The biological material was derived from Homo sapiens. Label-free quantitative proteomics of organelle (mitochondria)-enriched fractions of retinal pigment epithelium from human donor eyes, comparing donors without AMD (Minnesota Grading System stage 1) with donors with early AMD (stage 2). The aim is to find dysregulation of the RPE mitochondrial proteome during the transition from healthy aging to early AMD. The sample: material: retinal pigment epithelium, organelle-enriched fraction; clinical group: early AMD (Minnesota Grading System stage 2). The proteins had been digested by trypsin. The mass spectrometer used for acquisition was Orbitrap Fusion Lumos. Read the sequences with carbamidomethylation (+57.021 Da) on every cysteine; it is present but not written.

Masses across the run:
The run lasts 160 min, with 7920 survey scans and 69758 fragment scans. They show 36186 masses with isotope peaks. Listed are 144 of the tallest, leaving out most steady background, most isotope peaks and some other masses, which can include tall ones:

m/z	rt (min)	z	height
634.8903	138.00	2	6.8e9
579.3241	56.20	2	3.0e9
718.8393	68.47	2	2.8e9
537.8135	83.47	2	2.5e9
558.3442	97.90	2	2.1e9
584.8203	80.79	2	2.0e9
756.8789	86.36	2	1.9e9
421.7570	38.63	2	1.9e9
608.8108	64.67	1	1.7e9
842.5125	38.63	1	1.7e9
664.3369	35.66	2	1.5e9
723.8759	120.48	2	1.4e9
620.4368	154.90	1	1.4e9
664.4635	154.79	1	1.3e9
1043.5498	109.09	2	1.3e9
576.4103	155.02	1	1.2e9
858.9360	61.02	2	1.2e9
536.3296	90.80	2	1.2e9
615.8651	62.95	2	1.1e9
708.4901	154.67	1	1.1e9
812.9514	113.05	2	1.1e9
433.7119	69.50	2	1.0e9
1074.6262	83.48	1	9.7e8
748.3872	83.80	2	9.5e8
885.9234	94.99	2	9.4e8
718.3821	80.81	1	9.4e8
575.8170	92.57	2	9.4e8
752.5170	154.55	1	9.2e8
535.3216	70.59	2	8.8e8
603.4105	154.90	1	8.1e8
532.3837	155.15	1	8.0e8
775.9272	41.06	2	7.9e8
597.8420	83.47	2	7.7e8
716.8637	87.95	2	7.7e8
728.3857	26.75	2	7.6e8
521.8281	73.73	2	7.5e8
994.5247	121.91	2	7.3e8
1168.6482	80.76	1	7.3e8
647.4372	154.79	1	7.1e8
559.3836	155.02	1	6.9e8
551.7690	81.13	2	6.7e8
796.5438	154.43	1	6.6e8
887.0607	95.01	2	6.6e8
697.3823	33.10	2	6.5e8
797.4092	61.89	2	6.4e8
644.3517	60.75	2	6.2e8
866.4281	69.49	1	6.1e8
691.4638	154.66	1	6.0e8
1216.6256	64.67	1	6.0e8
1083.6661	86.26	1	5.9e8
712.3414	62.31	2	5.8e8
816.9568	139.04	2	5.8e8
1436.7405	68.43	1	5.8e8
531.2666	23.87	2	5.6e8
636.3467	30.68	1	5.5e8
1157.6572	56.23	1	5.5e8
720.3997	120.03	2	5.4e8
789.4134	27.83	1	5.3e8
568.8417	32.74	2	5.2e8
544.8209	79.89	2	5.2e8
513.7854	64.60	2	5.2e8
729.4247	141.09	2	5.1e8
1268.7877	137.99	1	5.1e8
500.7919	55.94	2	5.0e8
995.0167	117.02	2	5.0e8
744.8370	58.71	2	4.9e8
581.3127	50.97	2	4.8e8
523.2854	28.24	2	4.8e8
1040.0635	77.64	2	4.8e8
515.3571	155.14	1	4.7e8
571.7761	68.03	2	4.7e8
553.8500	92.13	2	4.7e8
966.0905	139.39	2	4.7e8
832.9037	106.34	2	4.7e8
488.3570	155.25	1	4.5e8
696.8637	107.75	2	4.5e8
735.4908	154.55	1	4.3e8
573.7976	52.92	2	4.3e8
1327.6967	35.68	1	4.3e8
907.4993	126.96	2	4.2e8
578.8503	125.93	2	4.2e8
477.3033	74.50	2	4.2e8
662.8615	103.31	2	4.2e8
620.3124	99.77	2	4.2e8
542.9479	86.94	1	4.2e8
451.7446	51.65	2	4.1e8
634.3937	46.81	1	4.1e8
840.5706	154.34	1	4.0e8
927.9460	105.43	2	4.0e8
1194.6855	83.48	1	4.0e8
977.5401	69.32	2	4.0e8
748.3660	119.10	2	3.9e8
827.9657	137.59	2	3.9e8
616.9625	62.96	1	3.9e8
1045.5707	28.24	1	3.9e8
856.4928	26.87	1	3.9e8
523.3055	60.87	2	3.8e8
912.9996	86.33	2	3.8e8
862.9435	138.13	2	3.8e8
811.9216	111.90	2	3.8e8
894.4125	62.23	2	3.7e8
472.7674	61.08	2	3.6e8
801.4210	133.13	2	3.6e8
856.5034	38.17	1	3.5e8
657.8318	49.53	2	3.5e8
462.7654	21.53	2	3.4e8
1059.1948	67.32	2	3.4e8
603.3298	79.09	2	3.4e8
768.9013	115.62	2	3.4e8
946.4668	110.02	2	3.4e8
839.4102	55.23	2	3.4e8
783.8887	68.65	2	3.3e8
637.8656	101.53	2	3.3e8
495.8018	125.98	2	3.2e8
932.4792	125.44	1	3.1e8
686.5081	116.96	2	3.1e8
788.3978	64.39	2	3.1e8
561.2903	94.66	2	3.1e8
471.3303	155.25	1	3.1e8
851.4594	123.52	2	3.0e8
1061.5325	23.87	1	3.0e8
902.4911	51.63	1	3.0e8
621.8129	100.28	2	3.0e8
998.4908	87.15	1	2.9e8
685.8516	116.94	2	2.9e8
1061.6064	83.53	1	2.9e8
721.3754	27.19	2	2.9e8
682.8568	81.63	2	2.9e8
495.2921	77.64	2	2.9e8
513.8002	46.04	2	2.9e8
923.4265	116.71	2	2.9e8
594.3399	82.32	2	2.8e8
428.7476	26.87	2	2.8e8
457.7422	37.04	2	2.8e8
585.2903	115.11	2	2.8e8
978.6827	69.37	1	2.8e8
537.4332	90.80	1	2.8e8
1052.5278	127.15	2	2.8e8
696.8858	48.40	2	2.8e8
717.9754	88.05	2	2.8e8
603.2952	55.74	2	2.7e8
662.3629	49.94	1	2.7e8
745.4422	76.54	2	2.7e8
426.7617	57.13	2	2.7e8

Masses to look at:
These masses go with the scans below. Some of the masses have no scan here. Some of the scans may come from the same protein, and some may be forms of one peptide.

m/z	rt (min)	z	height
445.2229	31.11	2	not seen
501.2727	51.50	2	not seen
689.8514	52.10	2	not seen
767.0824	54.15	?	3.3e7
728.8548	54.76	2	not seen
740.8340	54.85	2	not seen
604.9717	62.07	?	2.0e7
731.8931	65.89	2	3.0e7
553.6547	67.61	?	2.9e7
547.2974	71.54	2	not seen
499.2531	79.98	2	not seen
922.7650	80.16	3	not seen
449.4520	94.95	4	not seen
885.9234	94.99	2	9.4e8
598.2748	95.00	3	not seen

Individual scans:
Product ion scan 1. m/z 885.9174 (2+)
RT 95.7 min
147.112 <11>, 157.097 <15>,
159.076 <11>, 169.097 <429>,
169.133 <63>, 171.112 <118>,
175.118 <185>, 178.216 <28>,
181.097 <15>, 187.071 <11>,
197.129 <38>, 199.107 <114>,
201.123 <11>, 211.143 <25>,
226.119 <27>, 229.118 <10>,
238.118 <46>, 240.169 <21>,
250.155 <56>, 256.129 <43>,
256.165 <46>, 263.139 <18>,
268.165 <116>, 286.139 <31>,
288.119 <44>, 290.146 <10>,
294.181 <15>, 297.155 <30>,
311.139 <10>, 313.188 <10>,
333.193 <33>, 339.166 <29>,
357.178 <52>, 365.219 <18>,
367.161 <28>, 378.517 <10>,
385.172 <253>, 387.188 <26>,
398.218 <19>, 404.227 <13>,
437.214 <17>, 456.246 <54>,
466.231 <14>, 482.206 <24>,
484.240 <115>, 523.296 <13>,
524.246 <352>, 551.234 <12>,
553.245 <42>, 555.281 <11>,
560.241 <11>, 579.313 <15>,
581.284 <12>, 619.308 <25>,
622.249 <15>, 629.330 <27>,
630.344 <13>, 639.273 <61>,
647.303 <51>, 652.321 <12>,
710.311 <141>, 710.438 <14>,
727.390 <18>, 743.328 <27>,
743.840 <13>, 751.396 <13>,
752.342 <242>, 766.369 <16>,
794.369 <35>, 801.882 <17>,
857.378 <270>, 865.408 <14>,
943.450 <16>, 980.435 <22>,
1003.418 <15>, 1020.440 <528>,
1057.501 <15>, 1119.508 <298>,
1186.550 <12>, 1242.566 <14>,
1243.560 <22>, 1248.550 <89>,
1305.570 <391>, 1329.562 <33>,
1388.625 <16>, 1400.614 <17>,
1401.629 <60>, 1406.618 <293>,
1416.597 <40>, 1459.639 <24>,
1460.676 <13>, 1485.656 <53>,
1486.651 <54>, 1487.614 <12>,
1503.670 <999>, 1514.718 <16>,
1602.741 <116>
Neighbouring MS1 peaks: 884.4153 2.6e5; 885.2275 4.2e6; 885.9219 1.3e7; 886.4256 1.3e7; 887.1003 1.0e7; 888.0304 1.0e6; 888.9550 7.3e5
Peptide: APVPTGEVYFADSFDR
Probability correct: 99%
Also possible: none
Labelled peaks: internal TG at 159.08, b2 at 169.10, internal PV-CO at 169.13, internal PT-CO at 171.11, y1 at 175.12, internal PT-H2O at 181.10, internal GE at 187.07, internal PV at 197.13, internal PT at 199.11, internal EV-CO at 201.12, internal EV at 229.12, internal PTG-H2O at 238.12, a3 at 240.17, b3-H2O at 250.16, internal PTG at 256.13, internal VY at 263.14, b3 at 268.17, internal GEV at 286.14, internal TGE at 288.12, y2 at 290.15, internal PVP at 294.18, internal YF at 311.14, b4 at 365.22, internal PTGE at 385.17, internal TGEV at 387.19, y3 at 437.21, internal PTGEV at 484.24, y4 at 524.25, y5-NH3 at 622.25, y5 at 639.27, internal PTGEVY at 647.30, y6 at 710.31, y13-H2O(2+) at 743.33, b8 at 751.40, y13(2+) at 752.34, y7 at 857.38, y8-NH3 at 1003.42, y8 at 1020.44, y9 at 1119.51, y10 at 1248.55, y11 at 1305.57, y12 at 1406.62, y13-H2O at 1485.66, y13-NH3 at 1486.65, y13 at 1503.67, y14 at 1602.74

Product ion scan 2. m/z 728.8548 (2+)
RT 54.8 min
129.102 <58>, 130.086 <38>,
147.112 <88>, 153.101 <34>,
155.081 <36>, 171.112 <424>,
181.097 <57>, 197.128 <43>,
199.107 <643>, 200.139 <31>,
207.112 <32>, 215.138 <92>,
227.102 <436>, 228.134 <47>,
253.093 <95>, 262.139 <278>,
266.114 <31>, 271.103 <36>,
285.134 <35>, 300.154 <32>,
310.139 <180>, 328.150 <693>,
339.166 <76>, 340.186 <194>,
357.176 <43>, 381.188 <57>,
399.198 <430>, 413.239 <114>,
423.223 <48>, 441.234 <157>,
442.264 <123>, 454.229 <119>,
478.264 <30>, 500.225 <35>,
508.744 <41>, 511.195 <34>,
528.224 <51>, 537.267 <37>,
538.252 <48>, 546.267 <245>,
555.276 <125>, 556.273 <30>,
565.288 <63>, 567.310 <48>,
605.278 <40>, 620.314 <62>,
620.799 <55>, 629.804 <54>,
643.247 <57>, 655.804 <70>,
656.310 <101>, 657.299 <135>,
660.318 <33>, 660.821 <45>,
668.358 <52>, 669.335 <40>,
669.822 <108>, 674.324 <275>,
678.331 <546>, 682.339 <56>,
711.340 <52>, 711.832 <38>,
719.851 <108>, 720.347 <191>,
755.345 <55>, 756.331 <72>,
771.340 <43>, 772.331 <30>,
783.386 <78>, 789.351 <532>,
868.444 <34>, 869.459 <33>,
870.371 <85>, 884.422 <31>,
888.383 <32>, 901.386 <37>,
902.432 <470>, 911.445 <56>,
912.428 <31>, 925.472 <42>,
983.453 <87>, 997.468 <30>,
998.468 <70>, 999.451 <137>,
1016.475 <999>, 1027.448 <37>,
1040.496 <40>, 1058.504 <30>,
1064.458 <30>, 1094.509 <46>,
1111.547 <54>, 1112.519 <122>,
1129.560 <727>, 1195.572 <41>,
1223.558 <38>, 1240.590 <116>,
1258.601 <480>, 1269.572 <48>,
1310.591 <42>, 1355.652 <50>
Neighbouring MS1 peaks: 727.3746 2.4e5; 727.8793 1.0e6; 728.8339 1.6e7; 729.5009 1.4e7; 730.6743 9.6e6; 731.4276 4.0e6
Peptide: TPELNLDQFHDK
Probability correct: 99%
Also possible: none
Labelled peaks: y1-H2O at 129.10, y1-NH3 at 130.09, y1 at 147.11, a2 at 171.11, b2-H2O at 181.10, b2 at 199.11, internal LN-CO at 200.14, internal PE at 227.10, internal LN at 228.13, internal HD at 253.09, y2 at 262.14, internal FH at 285.13, a3 at 300.15, b3-H2O at 310.14, b3 at 328.15, internal ELN-H2O at 339.17, internal PEL at 340.19, internal ELN at 357.18, y3-H2O at 381.19, y3 at 399.20, a4 at 413.24, b4-H2O at 423.22, b4 at 441.23, internal PELN at 454.23, y8-NH3(2+) at 500.23, y8(2+) at 508.74, b5-H2O at 537.27, b5-NH3 at 538.25, y4 at 546.27, b5 at 555.28, y9-H2O(2+) at 556.27, y9(2+) at 565.29, internal PELNL at 567.31, y10-H2O(2+) at 620.80, y10(2+) at 629.80, b11(2+) at 655.80, y5-H2O at 656.31, y5-NH3 at 657.30, b6 at 668.36, y11-NH3(2+) at 669.82, y5 at 674.32, y11(2+) at 678.33, internal PELNLD at 682.34, precursor-H2O(2+) at 719.85, precursor-NH3(2+) at 720.35, y6-H2O at 771.34, y6-NH3 at 772.33, b7 at 783.39, y6 at 789.35, y7-H2O at 884.42, y7 at 902.43, b8 at 911.45, y8-H2O at 998.47, y8-NH3 at 999.45, y8 at 1016.48, b9-H2O at 1040.50, b9 at 1058.50, y9-H2O at 1111.55, y9 at 1129.56, b10 at 1195.57, y10-H2O at 1240.59, y10 at 1258.60, b11 at 1310.59, y11 at 1355.65

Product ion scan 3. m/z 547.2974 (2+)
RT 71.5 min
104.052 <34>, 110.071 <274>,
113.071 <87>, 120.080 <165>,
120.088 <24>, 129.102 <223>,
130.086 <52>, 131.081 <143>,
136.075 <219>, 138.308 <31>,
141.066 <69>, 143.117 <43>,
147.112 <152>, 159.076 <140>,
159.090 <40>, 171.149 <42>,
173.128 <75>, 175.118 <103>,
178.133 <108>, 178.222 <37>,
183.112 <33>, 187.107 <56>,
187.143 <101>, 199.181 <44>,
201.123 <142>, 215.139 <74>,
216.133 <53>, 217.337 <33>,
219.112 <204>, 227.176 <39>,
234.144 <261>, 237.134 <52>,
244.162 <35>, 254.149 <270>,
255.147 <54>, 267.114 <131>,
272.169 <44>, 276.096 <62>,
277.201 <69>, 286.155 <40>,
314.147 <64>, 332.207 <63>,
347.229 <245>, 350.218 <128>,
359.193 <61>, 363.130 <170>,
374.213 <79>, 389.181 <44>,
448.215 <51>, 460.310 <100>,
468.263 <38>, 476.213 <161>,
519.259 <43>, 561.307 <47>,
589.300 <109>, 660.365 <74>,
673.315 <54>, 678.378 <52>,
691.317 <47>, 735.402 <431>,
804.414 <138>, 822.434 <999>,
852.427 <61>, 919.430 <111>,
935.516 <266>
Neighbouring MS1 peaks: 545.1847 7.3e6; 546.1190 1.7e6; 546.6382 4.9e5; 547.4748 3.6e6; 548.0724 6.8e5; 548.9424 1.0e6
Peptide: GTLSGW(+31.99)ILSK
Probability correct: 90%
Also possible: none
Labelled peaks: y1-H2O at 129.10, y1-NH3 at 130.09, a2 at 131.08, b2-H2O at 141.07, y1 at 147.11, b2 at 159.08, imm W at 159.09, internal LS-CO at 173.13, internal LS-H2O at 183.11, internal TL-CO at 187.14, internal IL-CO at 199.18, internal LS at 201.12, internal TL at 215.14, y2-H2O at 216.13, internal IL at 227.18, y2 at 234.14, a3 at 244.16, b3-H2O at 254.15, internal GW(+31.99) at 276.10, y3 at 347.23, b4 at 359.19, internal SGW(+31.99) at 363.13, internal GW(+31.99)I at 389.18, y4 at 460.31, y8(2+) at 468.26, internal LSGW(+31.99) at 476.21, y5-H2O at 660.37, y5 at 678.38, y6 at 735.40, y7-H2O at 804.41, y7 at 822.43, y8 at 935.52

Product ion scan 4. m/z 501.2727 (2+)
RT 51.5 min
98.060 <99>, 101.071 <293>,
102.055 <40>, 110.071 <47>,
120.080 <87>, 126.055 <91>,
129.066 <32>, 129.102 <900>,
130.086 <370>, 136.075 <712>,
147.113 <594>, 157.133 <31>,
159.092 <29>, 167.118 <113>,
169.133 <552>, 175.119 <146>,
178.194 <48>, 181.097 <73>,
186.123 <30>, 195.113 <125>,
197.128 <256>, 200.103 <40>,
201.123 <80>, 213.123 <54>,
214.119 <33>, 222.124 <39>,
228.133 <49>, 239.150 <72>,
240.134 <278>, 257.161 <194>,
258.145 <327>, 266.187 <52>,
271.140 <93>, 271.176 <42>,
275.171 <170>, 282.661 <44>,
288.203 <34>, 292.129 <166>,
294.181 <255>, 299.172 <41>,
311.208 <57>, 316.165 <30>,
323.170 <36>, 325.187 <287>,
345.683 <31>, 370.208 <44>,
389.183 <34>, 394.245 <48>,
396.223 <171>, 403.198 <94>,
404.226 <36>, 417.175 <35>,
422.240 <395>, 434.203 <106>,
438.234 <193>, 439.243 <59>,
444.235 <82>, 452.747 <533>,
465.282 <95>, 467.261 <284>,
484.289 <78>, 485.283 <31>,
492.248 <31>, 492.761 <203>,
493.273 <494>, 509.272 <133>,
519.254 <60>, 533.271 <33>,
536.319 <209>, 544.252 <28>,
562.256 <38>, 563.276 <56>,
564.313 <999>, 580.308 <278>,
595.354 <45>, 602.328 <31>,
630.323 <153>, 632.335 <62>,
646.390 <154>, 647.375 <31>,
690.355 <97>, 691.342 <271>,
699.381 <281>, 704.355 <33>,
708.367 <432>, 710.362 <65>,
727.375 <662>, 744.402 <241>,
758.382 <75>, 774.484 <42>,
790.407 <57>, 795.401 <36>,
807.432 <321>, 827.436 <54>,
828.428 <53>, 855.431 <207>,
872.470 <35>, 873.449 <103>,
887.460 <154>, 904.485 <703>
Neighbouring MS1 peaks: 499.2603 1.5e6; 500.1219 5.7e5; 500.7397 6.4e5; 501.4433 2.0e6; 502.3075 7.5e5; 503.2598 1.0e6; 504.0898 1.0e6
Peptide: PPVQAAYQK
Probability correct: 99%
Also possible: none
Labelled peaks: imm Q at 101.07, y1-H2O at 129.10, y1-NH3 at 130.09, imm Y at 136.08, y1 at 147.11, a2 at 167.12, internal PV-CO at 169.13, b2 at 195.11, internal PV at 197.13, internal QA at 200.10, internal VQ at 228.13, y2-H2O at 257.16, y2-NH3 at 258.15, a3 at 266.19, internal QAA at 271.14, y2 at 275.17, internal YQ at 292.13, b3 at 294.18, internal VQA at 299.17, internal PVQ at 325.19, internal VQAA at 370.21, a4 at 394.25, internal PVQA at 396.22, b4 at 422.24, internal QAAY at 434.20, y3 at 438.23, y8-NH3(2+) at 444.24, y8(2+) at 452.75, a5 at 465.28, internal PVQAA at 467.26, y4-NH3 at 492.25, precursor-NH3(2+) at 492.76, b5 at 493.27, y4 at 509.27, a6 at 536.32, b6 at 564.31, y5 at 580.31, internal PVQAAY at 630.32, y6-NH3 at 691.34, a7 at 699.38, y6 at 708.37, b7 at 727.38, y7-NH3 at 790.41, y7 at 807.43, a8 at 827.44, b8 at 855.43, y8-NH3 at 887.46, y8 at 904.49

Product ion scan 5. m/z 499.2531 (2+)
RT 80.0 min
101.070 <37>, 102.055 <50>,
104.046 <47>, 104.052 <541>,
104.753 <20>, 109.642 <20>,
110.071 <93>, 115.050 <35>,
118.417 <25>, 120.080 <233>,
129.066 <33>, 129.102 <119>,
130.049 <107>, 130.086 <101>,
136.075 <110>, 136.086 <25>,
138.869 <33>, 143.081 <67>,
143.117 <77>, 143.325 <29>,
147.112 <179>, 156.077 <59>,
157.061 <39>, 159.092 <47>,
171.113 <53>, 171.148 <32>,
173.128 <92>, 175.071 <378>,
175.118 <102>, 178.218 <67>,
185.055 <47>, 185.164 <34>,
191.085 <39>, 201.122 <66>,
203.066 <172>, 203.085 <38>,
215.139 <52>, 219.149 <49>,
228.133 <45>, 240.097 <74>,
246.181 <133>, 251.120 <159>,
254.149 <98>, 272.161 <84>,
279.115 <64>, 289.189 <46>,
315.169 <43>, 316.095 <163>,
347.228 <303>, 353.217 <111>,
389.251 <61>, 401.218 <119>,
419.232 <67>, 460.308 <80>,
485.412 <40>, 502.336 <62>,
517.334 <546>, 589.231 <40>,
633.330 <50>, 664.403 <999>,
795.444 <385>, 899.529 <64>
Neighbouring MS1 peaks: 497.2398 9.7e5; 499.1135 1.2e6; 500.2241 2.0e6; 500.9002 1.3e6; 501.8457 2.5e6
Peptide: unassigned

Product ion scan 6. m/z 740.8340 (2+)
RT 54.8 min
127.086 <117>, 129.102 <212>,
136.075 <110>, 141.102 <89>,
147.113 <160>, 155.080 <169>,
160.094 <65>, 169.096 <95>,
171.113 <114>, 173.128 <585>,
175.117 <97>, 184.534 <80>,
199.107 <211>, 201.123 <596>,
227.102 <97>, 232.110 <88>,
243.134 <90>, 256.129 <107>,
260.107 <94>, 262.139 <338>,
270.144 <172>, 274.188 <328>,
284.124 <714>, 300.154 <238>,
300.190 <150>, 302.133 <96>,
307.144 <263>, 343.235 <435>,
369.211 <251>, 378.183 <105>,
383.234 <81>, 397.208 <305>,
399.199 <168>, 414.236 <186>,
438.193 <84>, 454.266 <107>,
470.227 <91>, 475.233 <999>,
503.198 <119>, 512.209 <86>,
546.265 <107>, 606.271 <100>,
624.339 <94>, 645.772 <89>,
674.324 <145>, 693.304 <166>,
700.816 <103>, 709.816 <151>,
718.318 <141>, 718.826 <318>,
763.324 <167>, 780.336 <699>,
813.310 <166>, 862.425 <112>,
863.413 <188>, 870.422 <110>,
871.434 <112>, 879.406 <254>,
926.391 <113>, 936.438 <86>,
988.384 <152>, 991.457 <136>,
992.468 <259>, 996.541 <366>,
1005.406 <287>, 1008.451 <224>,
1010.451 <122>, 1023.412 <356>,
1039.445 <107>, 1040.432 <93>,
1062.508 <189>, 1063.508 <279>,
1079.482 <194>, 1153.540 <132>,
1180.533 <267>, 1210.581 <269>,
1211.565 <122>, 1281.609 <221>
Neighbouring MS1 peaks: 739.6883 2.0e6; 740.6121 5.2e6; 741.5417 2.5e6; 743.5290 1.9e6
Against scan 2, the neutral mass is about 23.96 Da heavier. The peaks in common include scan 2's b2, y1, y2, y3, y4 and y5. Moved by the same mass: that scan's y6 to 813.31, y7 to 926.39, y8 to 1040.43.
Peptide: TPELNLDQFHDK plus an aluminium ion in place of three protons (+23.958 Da), site not determined
Probability correct: 90%
Also possible: none
Labelled peaks: y1-H2O at 129.10, y1 at 147.11, a2 at 171.11, b2 at 199.11, y2 at 262.14, a3 at 300.15, y3 at 399.20, y8-NH3(2+) at 512.21, y4 at 546.27, y5 at 674.32, y6 at 813.31, y7 at 926.39, y8-NH3 at 1023.41, y8 at 1040.43

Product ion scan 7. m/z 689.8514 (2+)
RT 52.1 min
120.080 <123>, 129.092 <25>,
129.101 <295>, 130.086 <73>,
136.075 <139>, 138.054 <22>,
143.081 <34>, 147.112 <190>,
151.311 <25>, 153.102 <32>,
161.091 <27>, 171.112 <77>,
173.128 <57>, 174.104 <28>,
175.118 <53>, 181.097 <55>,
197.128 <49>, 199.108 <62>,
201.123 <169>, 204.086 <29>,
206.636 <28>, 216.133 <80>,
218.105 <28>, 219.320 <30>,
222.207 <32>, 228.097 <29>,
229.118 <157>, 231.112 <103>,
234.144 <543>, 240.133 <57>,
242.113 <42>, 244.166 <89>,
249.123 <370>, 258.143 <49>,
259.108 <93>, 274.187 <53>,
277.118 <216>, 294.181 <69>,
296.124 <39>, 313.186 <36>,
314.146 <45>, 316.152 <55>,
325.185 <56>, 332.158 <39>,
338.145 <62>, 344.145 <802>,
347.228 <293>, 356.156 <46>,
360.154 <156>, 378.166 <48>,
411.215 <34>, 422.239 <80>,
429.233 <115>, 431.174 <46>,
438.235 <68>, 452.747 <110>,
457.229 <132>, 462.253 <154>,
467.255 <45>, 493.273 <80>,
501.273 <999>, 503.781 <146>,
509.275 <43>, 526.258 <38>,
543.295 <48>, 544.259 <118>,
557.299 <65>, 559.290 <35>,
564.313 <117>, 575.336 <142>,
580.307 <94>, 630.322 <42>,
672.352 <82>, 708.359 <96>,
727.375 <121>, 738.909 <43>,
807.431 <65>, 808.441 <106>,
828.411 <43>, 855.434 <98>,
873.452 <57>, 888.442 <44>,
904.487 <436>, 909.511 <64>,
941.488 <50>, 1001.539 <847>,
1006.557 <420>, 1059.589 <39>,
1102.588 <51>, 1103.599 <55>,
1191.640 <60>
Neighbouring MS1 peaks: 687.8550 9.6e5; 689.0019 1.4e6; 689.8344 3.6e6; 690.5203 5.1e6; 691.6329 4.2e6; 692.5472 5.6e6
Compared with scan 4, the neutral mass is about 377.16 Da heavier. The peaks in common include that scan's y1, y3, y4, y5, y7, y8 and y8(2+).
Peptide: EFTPPVQAAYQK
Probability correct: 99%
Also possible: none
Labelled peaks: imm F at 120.08, y1-H2O at 129.10, y1-NH3 at 130.09, imm Y at 136.08, internal AA at 143.08, y1 at 147.11, internal TP-CO at 171.11, internal TP-H2O at 181.10, internal PV at 197.13, internal TP at 199.11, a2 at 249.12, y2-NH3 at 258.14, b2-H2O at 259.11, b2 at 277.12, internal PPV at 294.18, internal PVQ at 325.19, b3-H2O at 360.15, b3 at 378.17, internal PPVQ at 422.24, y3 at 438.24, y8(2+) at 452.75, internal PPVQA at 493.27, y9(2+) at 501.27, y4 at 509.28, internal PPVQAA at 564.31, y5 at 580.31, internal PVQAAY at 630.32, y7 at 807.43, y8 at 904.49, y9 at 1001.54, y10 at 1102.59, y10 iso1 at 1103.60

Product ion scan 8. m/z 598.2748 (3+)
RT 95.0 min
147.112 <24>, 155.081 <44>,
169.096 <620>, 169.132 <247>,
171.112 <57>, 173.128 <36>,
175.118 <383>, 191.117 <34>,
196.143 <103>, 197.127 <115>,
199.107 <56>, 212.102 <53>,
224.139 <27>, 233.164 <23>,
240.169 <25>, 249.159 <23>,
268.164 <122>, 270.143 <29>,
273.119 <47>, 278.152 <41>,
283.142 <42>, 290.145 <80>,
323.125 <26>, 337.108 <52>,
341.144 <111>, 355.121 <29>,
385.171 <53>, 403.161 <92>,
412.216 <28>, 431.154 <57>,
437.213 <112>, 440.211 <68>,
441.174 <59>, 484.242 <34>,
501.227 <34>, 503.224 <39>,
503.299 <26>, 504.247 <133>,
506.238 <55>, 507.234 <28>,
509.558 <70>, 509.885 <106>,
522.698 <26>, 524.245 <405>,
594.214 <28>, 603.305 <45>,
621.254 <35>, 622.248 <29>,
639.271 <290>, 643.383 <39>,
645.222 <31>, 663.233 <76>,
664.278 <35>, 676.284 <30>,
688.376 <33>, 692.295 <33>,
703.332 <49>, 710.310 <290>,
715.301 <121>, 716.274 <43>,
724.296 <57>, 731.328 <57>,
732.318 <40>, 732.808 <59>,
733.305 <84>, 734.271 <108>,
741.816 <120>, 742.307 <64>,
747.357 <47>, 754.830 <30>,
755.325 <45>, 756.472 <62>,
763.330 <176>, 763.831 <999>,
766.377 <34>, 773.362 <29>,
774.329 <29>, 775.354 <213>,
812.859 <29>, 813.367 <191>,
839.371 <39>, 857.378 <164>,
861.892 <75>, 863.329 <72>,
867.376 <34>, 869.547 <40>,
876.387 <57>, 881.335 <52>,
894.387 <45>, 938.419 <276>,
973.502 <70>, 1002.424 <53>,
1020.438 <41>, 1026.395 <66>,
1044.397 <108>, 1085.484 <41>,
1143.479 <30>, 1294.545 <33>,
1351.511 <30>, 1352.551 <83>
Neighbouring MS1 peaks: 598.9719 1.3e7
Compared with scan 1, the neutral mass is about 21.98 Da heavier. Recurring here: that scan's y1, y2, y3, y4, y5, y6, y7 and y8. Shifted by that mass, divided by the ion's charge: scan 1's y13(2+) to 763.33.
Peptide: APVPTGEVYFADSFDR with a sodium ion in place of a proton (+21.982 Da); the site is not settled
Probability correct: 90%
Also possible: none
Labelled peaks: b2 at 169.10, y1 at 175.12, a3 at 240.17, b3 at 268.16, y2-NH3 at 273.12, y2 at 290.15, y3 at 437.21, y4-H2O at 506.24, y4 at 524.25, y5-H2O at 621.25, y5-NH3 at 622.25, y5 at 639.27, y11(2+) at 664.28, y6-H2O at 692.30, y6 at 710.31, y13(2+) at 763.33, y14(2+) at 812.86, y7-H2O at 839.37, y7 at 857.38, y8-H2O at 1002.42, y8 at 1020.44

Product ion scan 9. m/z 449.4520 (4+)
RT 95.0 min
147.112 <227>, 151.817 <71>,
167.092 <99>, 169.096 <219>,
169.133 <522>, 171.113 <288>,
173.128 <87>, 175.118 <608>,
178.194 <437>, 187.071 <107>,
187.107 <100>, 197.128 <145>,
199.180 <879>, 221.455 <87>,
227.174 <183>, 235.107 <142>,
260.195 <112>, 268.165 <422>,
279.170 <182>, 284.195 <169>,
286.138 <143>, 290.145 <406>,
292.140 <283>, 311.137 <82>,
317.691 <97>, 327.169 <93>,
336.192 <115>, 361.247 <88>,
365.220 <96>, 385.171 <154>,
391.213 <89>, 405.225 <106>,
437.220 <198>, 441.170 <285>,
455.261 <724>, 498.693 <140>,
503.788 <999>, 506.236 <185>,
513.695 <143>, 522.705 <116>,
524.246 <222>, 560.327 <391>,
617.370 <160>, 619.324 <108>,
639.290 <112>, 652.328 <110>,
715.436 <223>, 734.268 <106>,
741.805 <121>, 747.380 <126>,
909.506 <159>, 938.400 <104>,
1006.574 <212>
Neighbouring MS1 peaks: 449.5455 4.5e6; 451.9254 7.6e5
Compared with scan 1, this peptide measures about 23.96 Da heavier. Recurring here: scan 1's b2, b3, b4, y1, y2 and y4. Moved by the same mass: scan 1's y6 to 734.27.
Peptide: APVPTGEVYFADSFDR, carrying an aluminium ion in place of three protons (+23.958 Da) at an undetermined site
Probability correct: 90%
Also possible: none
Labelled peaks: b2 at 169.10, y1 at 175.12, b3 at 268.17, internal GEV at 286.14, y2 at 290.15, b4 at 365.22, internal PTGE at 385.17, y7(2+) at 441.17, y4-H2O at 506.24, y8-H2O(2+) at 513.70, y8(2+) at 522.71, y4 at 524.25, b7 at 652.33, y6 at 734.27

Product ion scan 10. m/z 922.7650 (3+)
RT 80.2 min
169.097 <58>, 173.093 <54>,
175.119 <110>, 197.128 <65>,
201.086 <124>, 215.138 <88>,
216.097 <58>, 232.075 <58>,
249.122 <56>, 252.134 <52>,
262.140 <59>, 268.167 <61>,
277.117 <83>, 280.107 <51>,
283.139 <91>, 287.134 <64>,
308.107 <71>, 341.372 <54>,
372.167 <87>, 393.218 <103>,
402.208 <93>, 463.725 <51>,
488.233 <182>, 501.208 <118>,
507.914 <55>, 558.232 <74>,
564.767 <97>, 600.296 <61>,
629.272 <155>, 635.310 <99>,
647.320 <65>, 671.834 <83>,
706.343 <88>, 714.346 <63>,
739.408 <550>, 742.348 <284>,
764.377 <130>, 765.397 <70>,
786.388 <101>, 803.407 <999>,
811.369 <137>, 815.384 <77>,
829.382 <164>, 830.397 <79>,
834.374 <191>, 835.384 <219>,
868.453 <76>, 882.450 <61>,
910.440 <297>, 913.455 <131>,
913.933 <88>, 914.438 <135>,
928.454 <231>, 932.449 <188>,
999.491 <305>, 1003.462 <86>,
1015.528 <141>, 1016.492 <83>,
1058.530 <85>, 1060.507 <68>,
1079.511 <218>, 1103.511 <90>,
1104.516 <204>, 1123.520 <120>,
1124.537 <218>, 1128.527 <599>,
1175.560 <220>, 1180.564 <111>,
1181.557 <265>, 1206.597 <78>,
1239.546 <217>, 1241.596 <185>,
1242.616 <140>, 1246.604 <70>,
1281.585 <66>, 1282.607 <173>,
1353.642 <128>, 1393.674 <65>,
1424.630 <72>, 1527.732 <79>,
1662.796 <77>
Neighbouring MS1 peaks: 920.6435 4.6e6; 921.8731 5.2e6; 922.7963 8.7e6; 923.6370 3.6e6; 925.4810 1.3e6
Peptide: AYHEQLSVAEITNACFEPANQM(+15.99)VK
Probability correct: 99%
Also possible: none
Labelled peaks: internal PA at 169.10, internal AE-CO at 173.09, internal IT-H2O at 197.13, internal AE at 201.09, internal IT at 215.14, internal TN at 216.10, internal AC at 232.08, internal FE-CO at 249.12, internal FE at 277.12, internal PAN at 283.14, internal TNA at 287.13, internal CF at 308.11, b3 at 372.17, y3 at 393.22, y7(2+) at 402.21, b4 at 501.21, internal YHEQ at 558.23, b10(2+) at 564.77, b5 at 629.27, y5 at 635.31, b12(2+) at 671.83, y6 at 706.34, y7-CH4SO at 739.41, b6 at 742.35, b14(2+) at 764.38, y7-NH3 at 786.39, y7 at 803.41, b7-H2O at 811.37, b7 at 829.38, b15-H2O(2+) at 835.38, y8-CH4SO at 868.45, b8-H2O at 910.44, y8-H2O at 914.44, b8 at 928.45, y8 at 932.45, b9 at 999.49, y19-H2O(2+) at 1060.51, y9 at 1079.51, b20(2+) at 1123.52, y20-H2O(2+) at 1124.54, b10 at 1128.53, y10 at 1239.55, b11 at 1241.60, y12 at 1424.63, b14 at 1527.73

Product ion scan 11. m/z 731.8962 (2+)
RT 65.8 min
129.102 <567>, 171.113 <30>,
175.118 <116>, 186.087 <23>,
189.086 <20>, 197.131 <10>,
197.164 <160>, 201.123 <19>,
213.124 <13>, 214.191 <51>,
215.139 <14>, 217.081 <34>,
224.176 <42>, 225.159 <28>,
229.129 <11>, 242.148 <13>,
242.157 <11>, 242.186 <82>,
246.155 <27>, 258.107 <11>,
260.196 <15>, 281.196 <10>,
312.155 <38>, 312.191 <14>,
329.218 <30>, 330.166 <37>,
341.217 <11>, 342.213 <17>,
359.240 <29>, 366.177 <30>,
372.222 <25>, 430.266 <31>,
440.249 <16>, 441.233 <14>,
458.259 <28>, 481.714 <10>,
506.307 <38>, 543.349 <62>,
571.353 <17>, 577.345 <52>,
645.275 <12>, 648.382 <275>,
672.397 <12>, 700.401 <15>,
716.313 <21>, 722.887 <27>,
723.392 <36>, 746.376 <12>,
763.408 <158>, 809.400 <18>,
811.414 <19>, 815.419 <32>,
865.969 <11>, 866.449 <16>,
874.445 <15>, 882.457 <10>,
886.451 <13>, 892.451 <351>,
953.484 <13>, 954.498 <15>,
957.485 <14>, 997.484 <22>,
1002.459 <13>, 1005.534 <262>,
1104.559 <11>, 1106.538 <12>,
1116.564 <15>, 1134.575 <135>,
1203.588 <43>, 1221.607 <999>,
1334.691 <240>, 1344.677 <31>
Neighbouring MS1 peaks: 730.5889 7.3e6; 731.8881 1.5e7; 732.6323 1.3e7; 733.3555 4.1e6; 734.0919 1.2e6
Peptide: KISEIEDAAFLAR
Probability correct: 99%
Also possible: none
Labelled peaks: y1 at 175.12, internal SE-CO at 189.09, internal IS at 201.12, a2 at 214.19, internal SE at 217.08, b2-H2O at 224.18, b2-NH3 at 225.16, y2-NH3 at 229.13, b2 at 242.19, y2 at 246.16, internal DAA at 258.11, internal ISE-H2O at 312.16, b3-NH3 at 312.19, b3 at 329.22, internal ISE at 330.17, y3-NH3 at 342.21, y3 at 359.24, a4 at 430.27, b4-H2O at 440.25, b4-NH3 at 441.23, b4 at 458.26, y4 at 506.31, y5 at 577.35, y6 at 648.38, precursor-H2O(2+) at 722.89, precursor-H2O(2+) iso1 at 723.39, y7-NH3 at 746.38, y7 at 763.41, b7 at 815.42, y8-H2O at 874.45, b8 at 886.45, y8 at 892.45, b9 at 957.49, y9 at 1005.53, b10 at 1104.56, y10-H2O at 1116.56, y10 at 1134.58, y11-H2O at 1203.59, y11 at 1221.61, y12 at 1334.69

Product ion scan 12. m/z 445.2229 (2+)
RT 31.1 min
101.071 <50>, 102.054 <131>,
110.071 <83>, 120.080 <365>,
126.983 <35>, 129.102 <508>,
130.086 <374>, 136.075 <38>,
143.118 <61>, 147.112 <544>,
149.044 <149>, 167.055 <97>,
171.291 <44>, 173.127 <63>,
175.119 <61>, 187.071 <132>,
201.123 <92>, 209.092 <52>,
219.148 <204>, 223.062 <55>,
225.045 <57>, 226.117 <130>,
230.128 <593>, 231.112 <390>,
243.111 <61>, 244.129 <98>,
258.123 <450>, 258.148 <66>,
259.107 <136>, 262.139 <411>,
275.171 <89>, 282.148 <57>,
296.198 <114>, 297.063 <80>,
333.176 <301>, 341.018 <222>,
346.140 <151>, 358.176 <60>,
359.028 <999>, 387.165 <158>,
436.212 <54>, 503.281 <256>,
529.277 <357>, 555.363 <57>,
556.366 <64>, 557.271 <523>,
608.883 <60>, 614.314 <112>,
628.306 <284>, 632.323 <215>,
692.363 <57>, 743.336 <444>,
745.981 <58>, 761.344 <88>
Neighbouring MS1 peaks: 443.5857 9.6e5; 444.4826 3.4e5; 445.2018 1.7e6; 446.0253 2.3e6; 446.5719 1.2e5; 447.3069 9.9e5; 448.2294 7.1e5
Peptide: QFE(-18.01)GLADK
Probability correct: 70%
Also possible: none
Labelled peaks: a1 at 101.07, imm F at 120.08, y1-H2O at 129.10, y1-NH3 at 130.09, y1 at 147.11, internal AD at 187.07, y2-H2O at 244.13, b2-H2O at 258.12, b2-NH3 at 259.11, y2 at 262.14, y3 at 333.18, b3 at 387.17, y5 at 503.28, a5 at 529.28, b5 at 557.27, y6 at 614.31, b6 at 628.31, b7 at 743.34

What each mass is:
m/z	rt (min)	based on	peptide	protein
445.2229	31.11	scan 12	QFE(-18.01)GLADK (uncertain)	ERLIN2, if the peptide is right
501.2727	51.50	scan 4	PPVQAAYQK	HBB (or a close relative)
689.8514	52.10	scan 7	EFTPPVQAAYQK	HBB (or a close relative)
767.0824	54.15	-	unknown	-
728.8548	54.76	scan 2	TPELNLDQFHDK	CANX
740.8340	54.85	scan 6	TPELNLDQFHDK, carrying an aluminium ion in place of three protons (+23.958 Da) at an undetermined site	CANX
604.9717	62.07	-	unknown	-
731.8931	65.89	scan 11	KISEIEDAAFLAR	ERLIN2
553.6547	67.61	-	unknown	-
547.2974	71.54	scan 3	GTLSGW(+31.99)ILSK	CANX
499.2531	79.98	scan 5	unknown	-
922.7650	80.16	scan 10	AYHEQLSVAEITNACFEPANQM(+15.99)VK	TUBA1A (or a close relative)
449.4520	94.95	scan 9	APVPTGEVYFADSFDR, carrying an aluminium ion in place of three protons (+23.958 Da) at an undetermined site	CANX
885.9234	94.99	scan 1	APVPTGEVYFADSFDR	CANX
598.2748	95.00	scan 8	APVPTGEVYFADSFDR and a sodium ion in place of a proton (+21.982 Da), position not fixed by the fragments	CANX

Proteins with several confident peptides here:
- Scans 1, 2, 3, 6, 8 and 9: 3 peptides of Calnexin (CANX, P27824). These scans cover residues 62-87 and 171-182 of its 592 residues.
- Scans 4 and 7: 2 peptides of Hemoglobin subunit beta (HBB, P68871). These scans cover residues 122-133 of its 147 residues.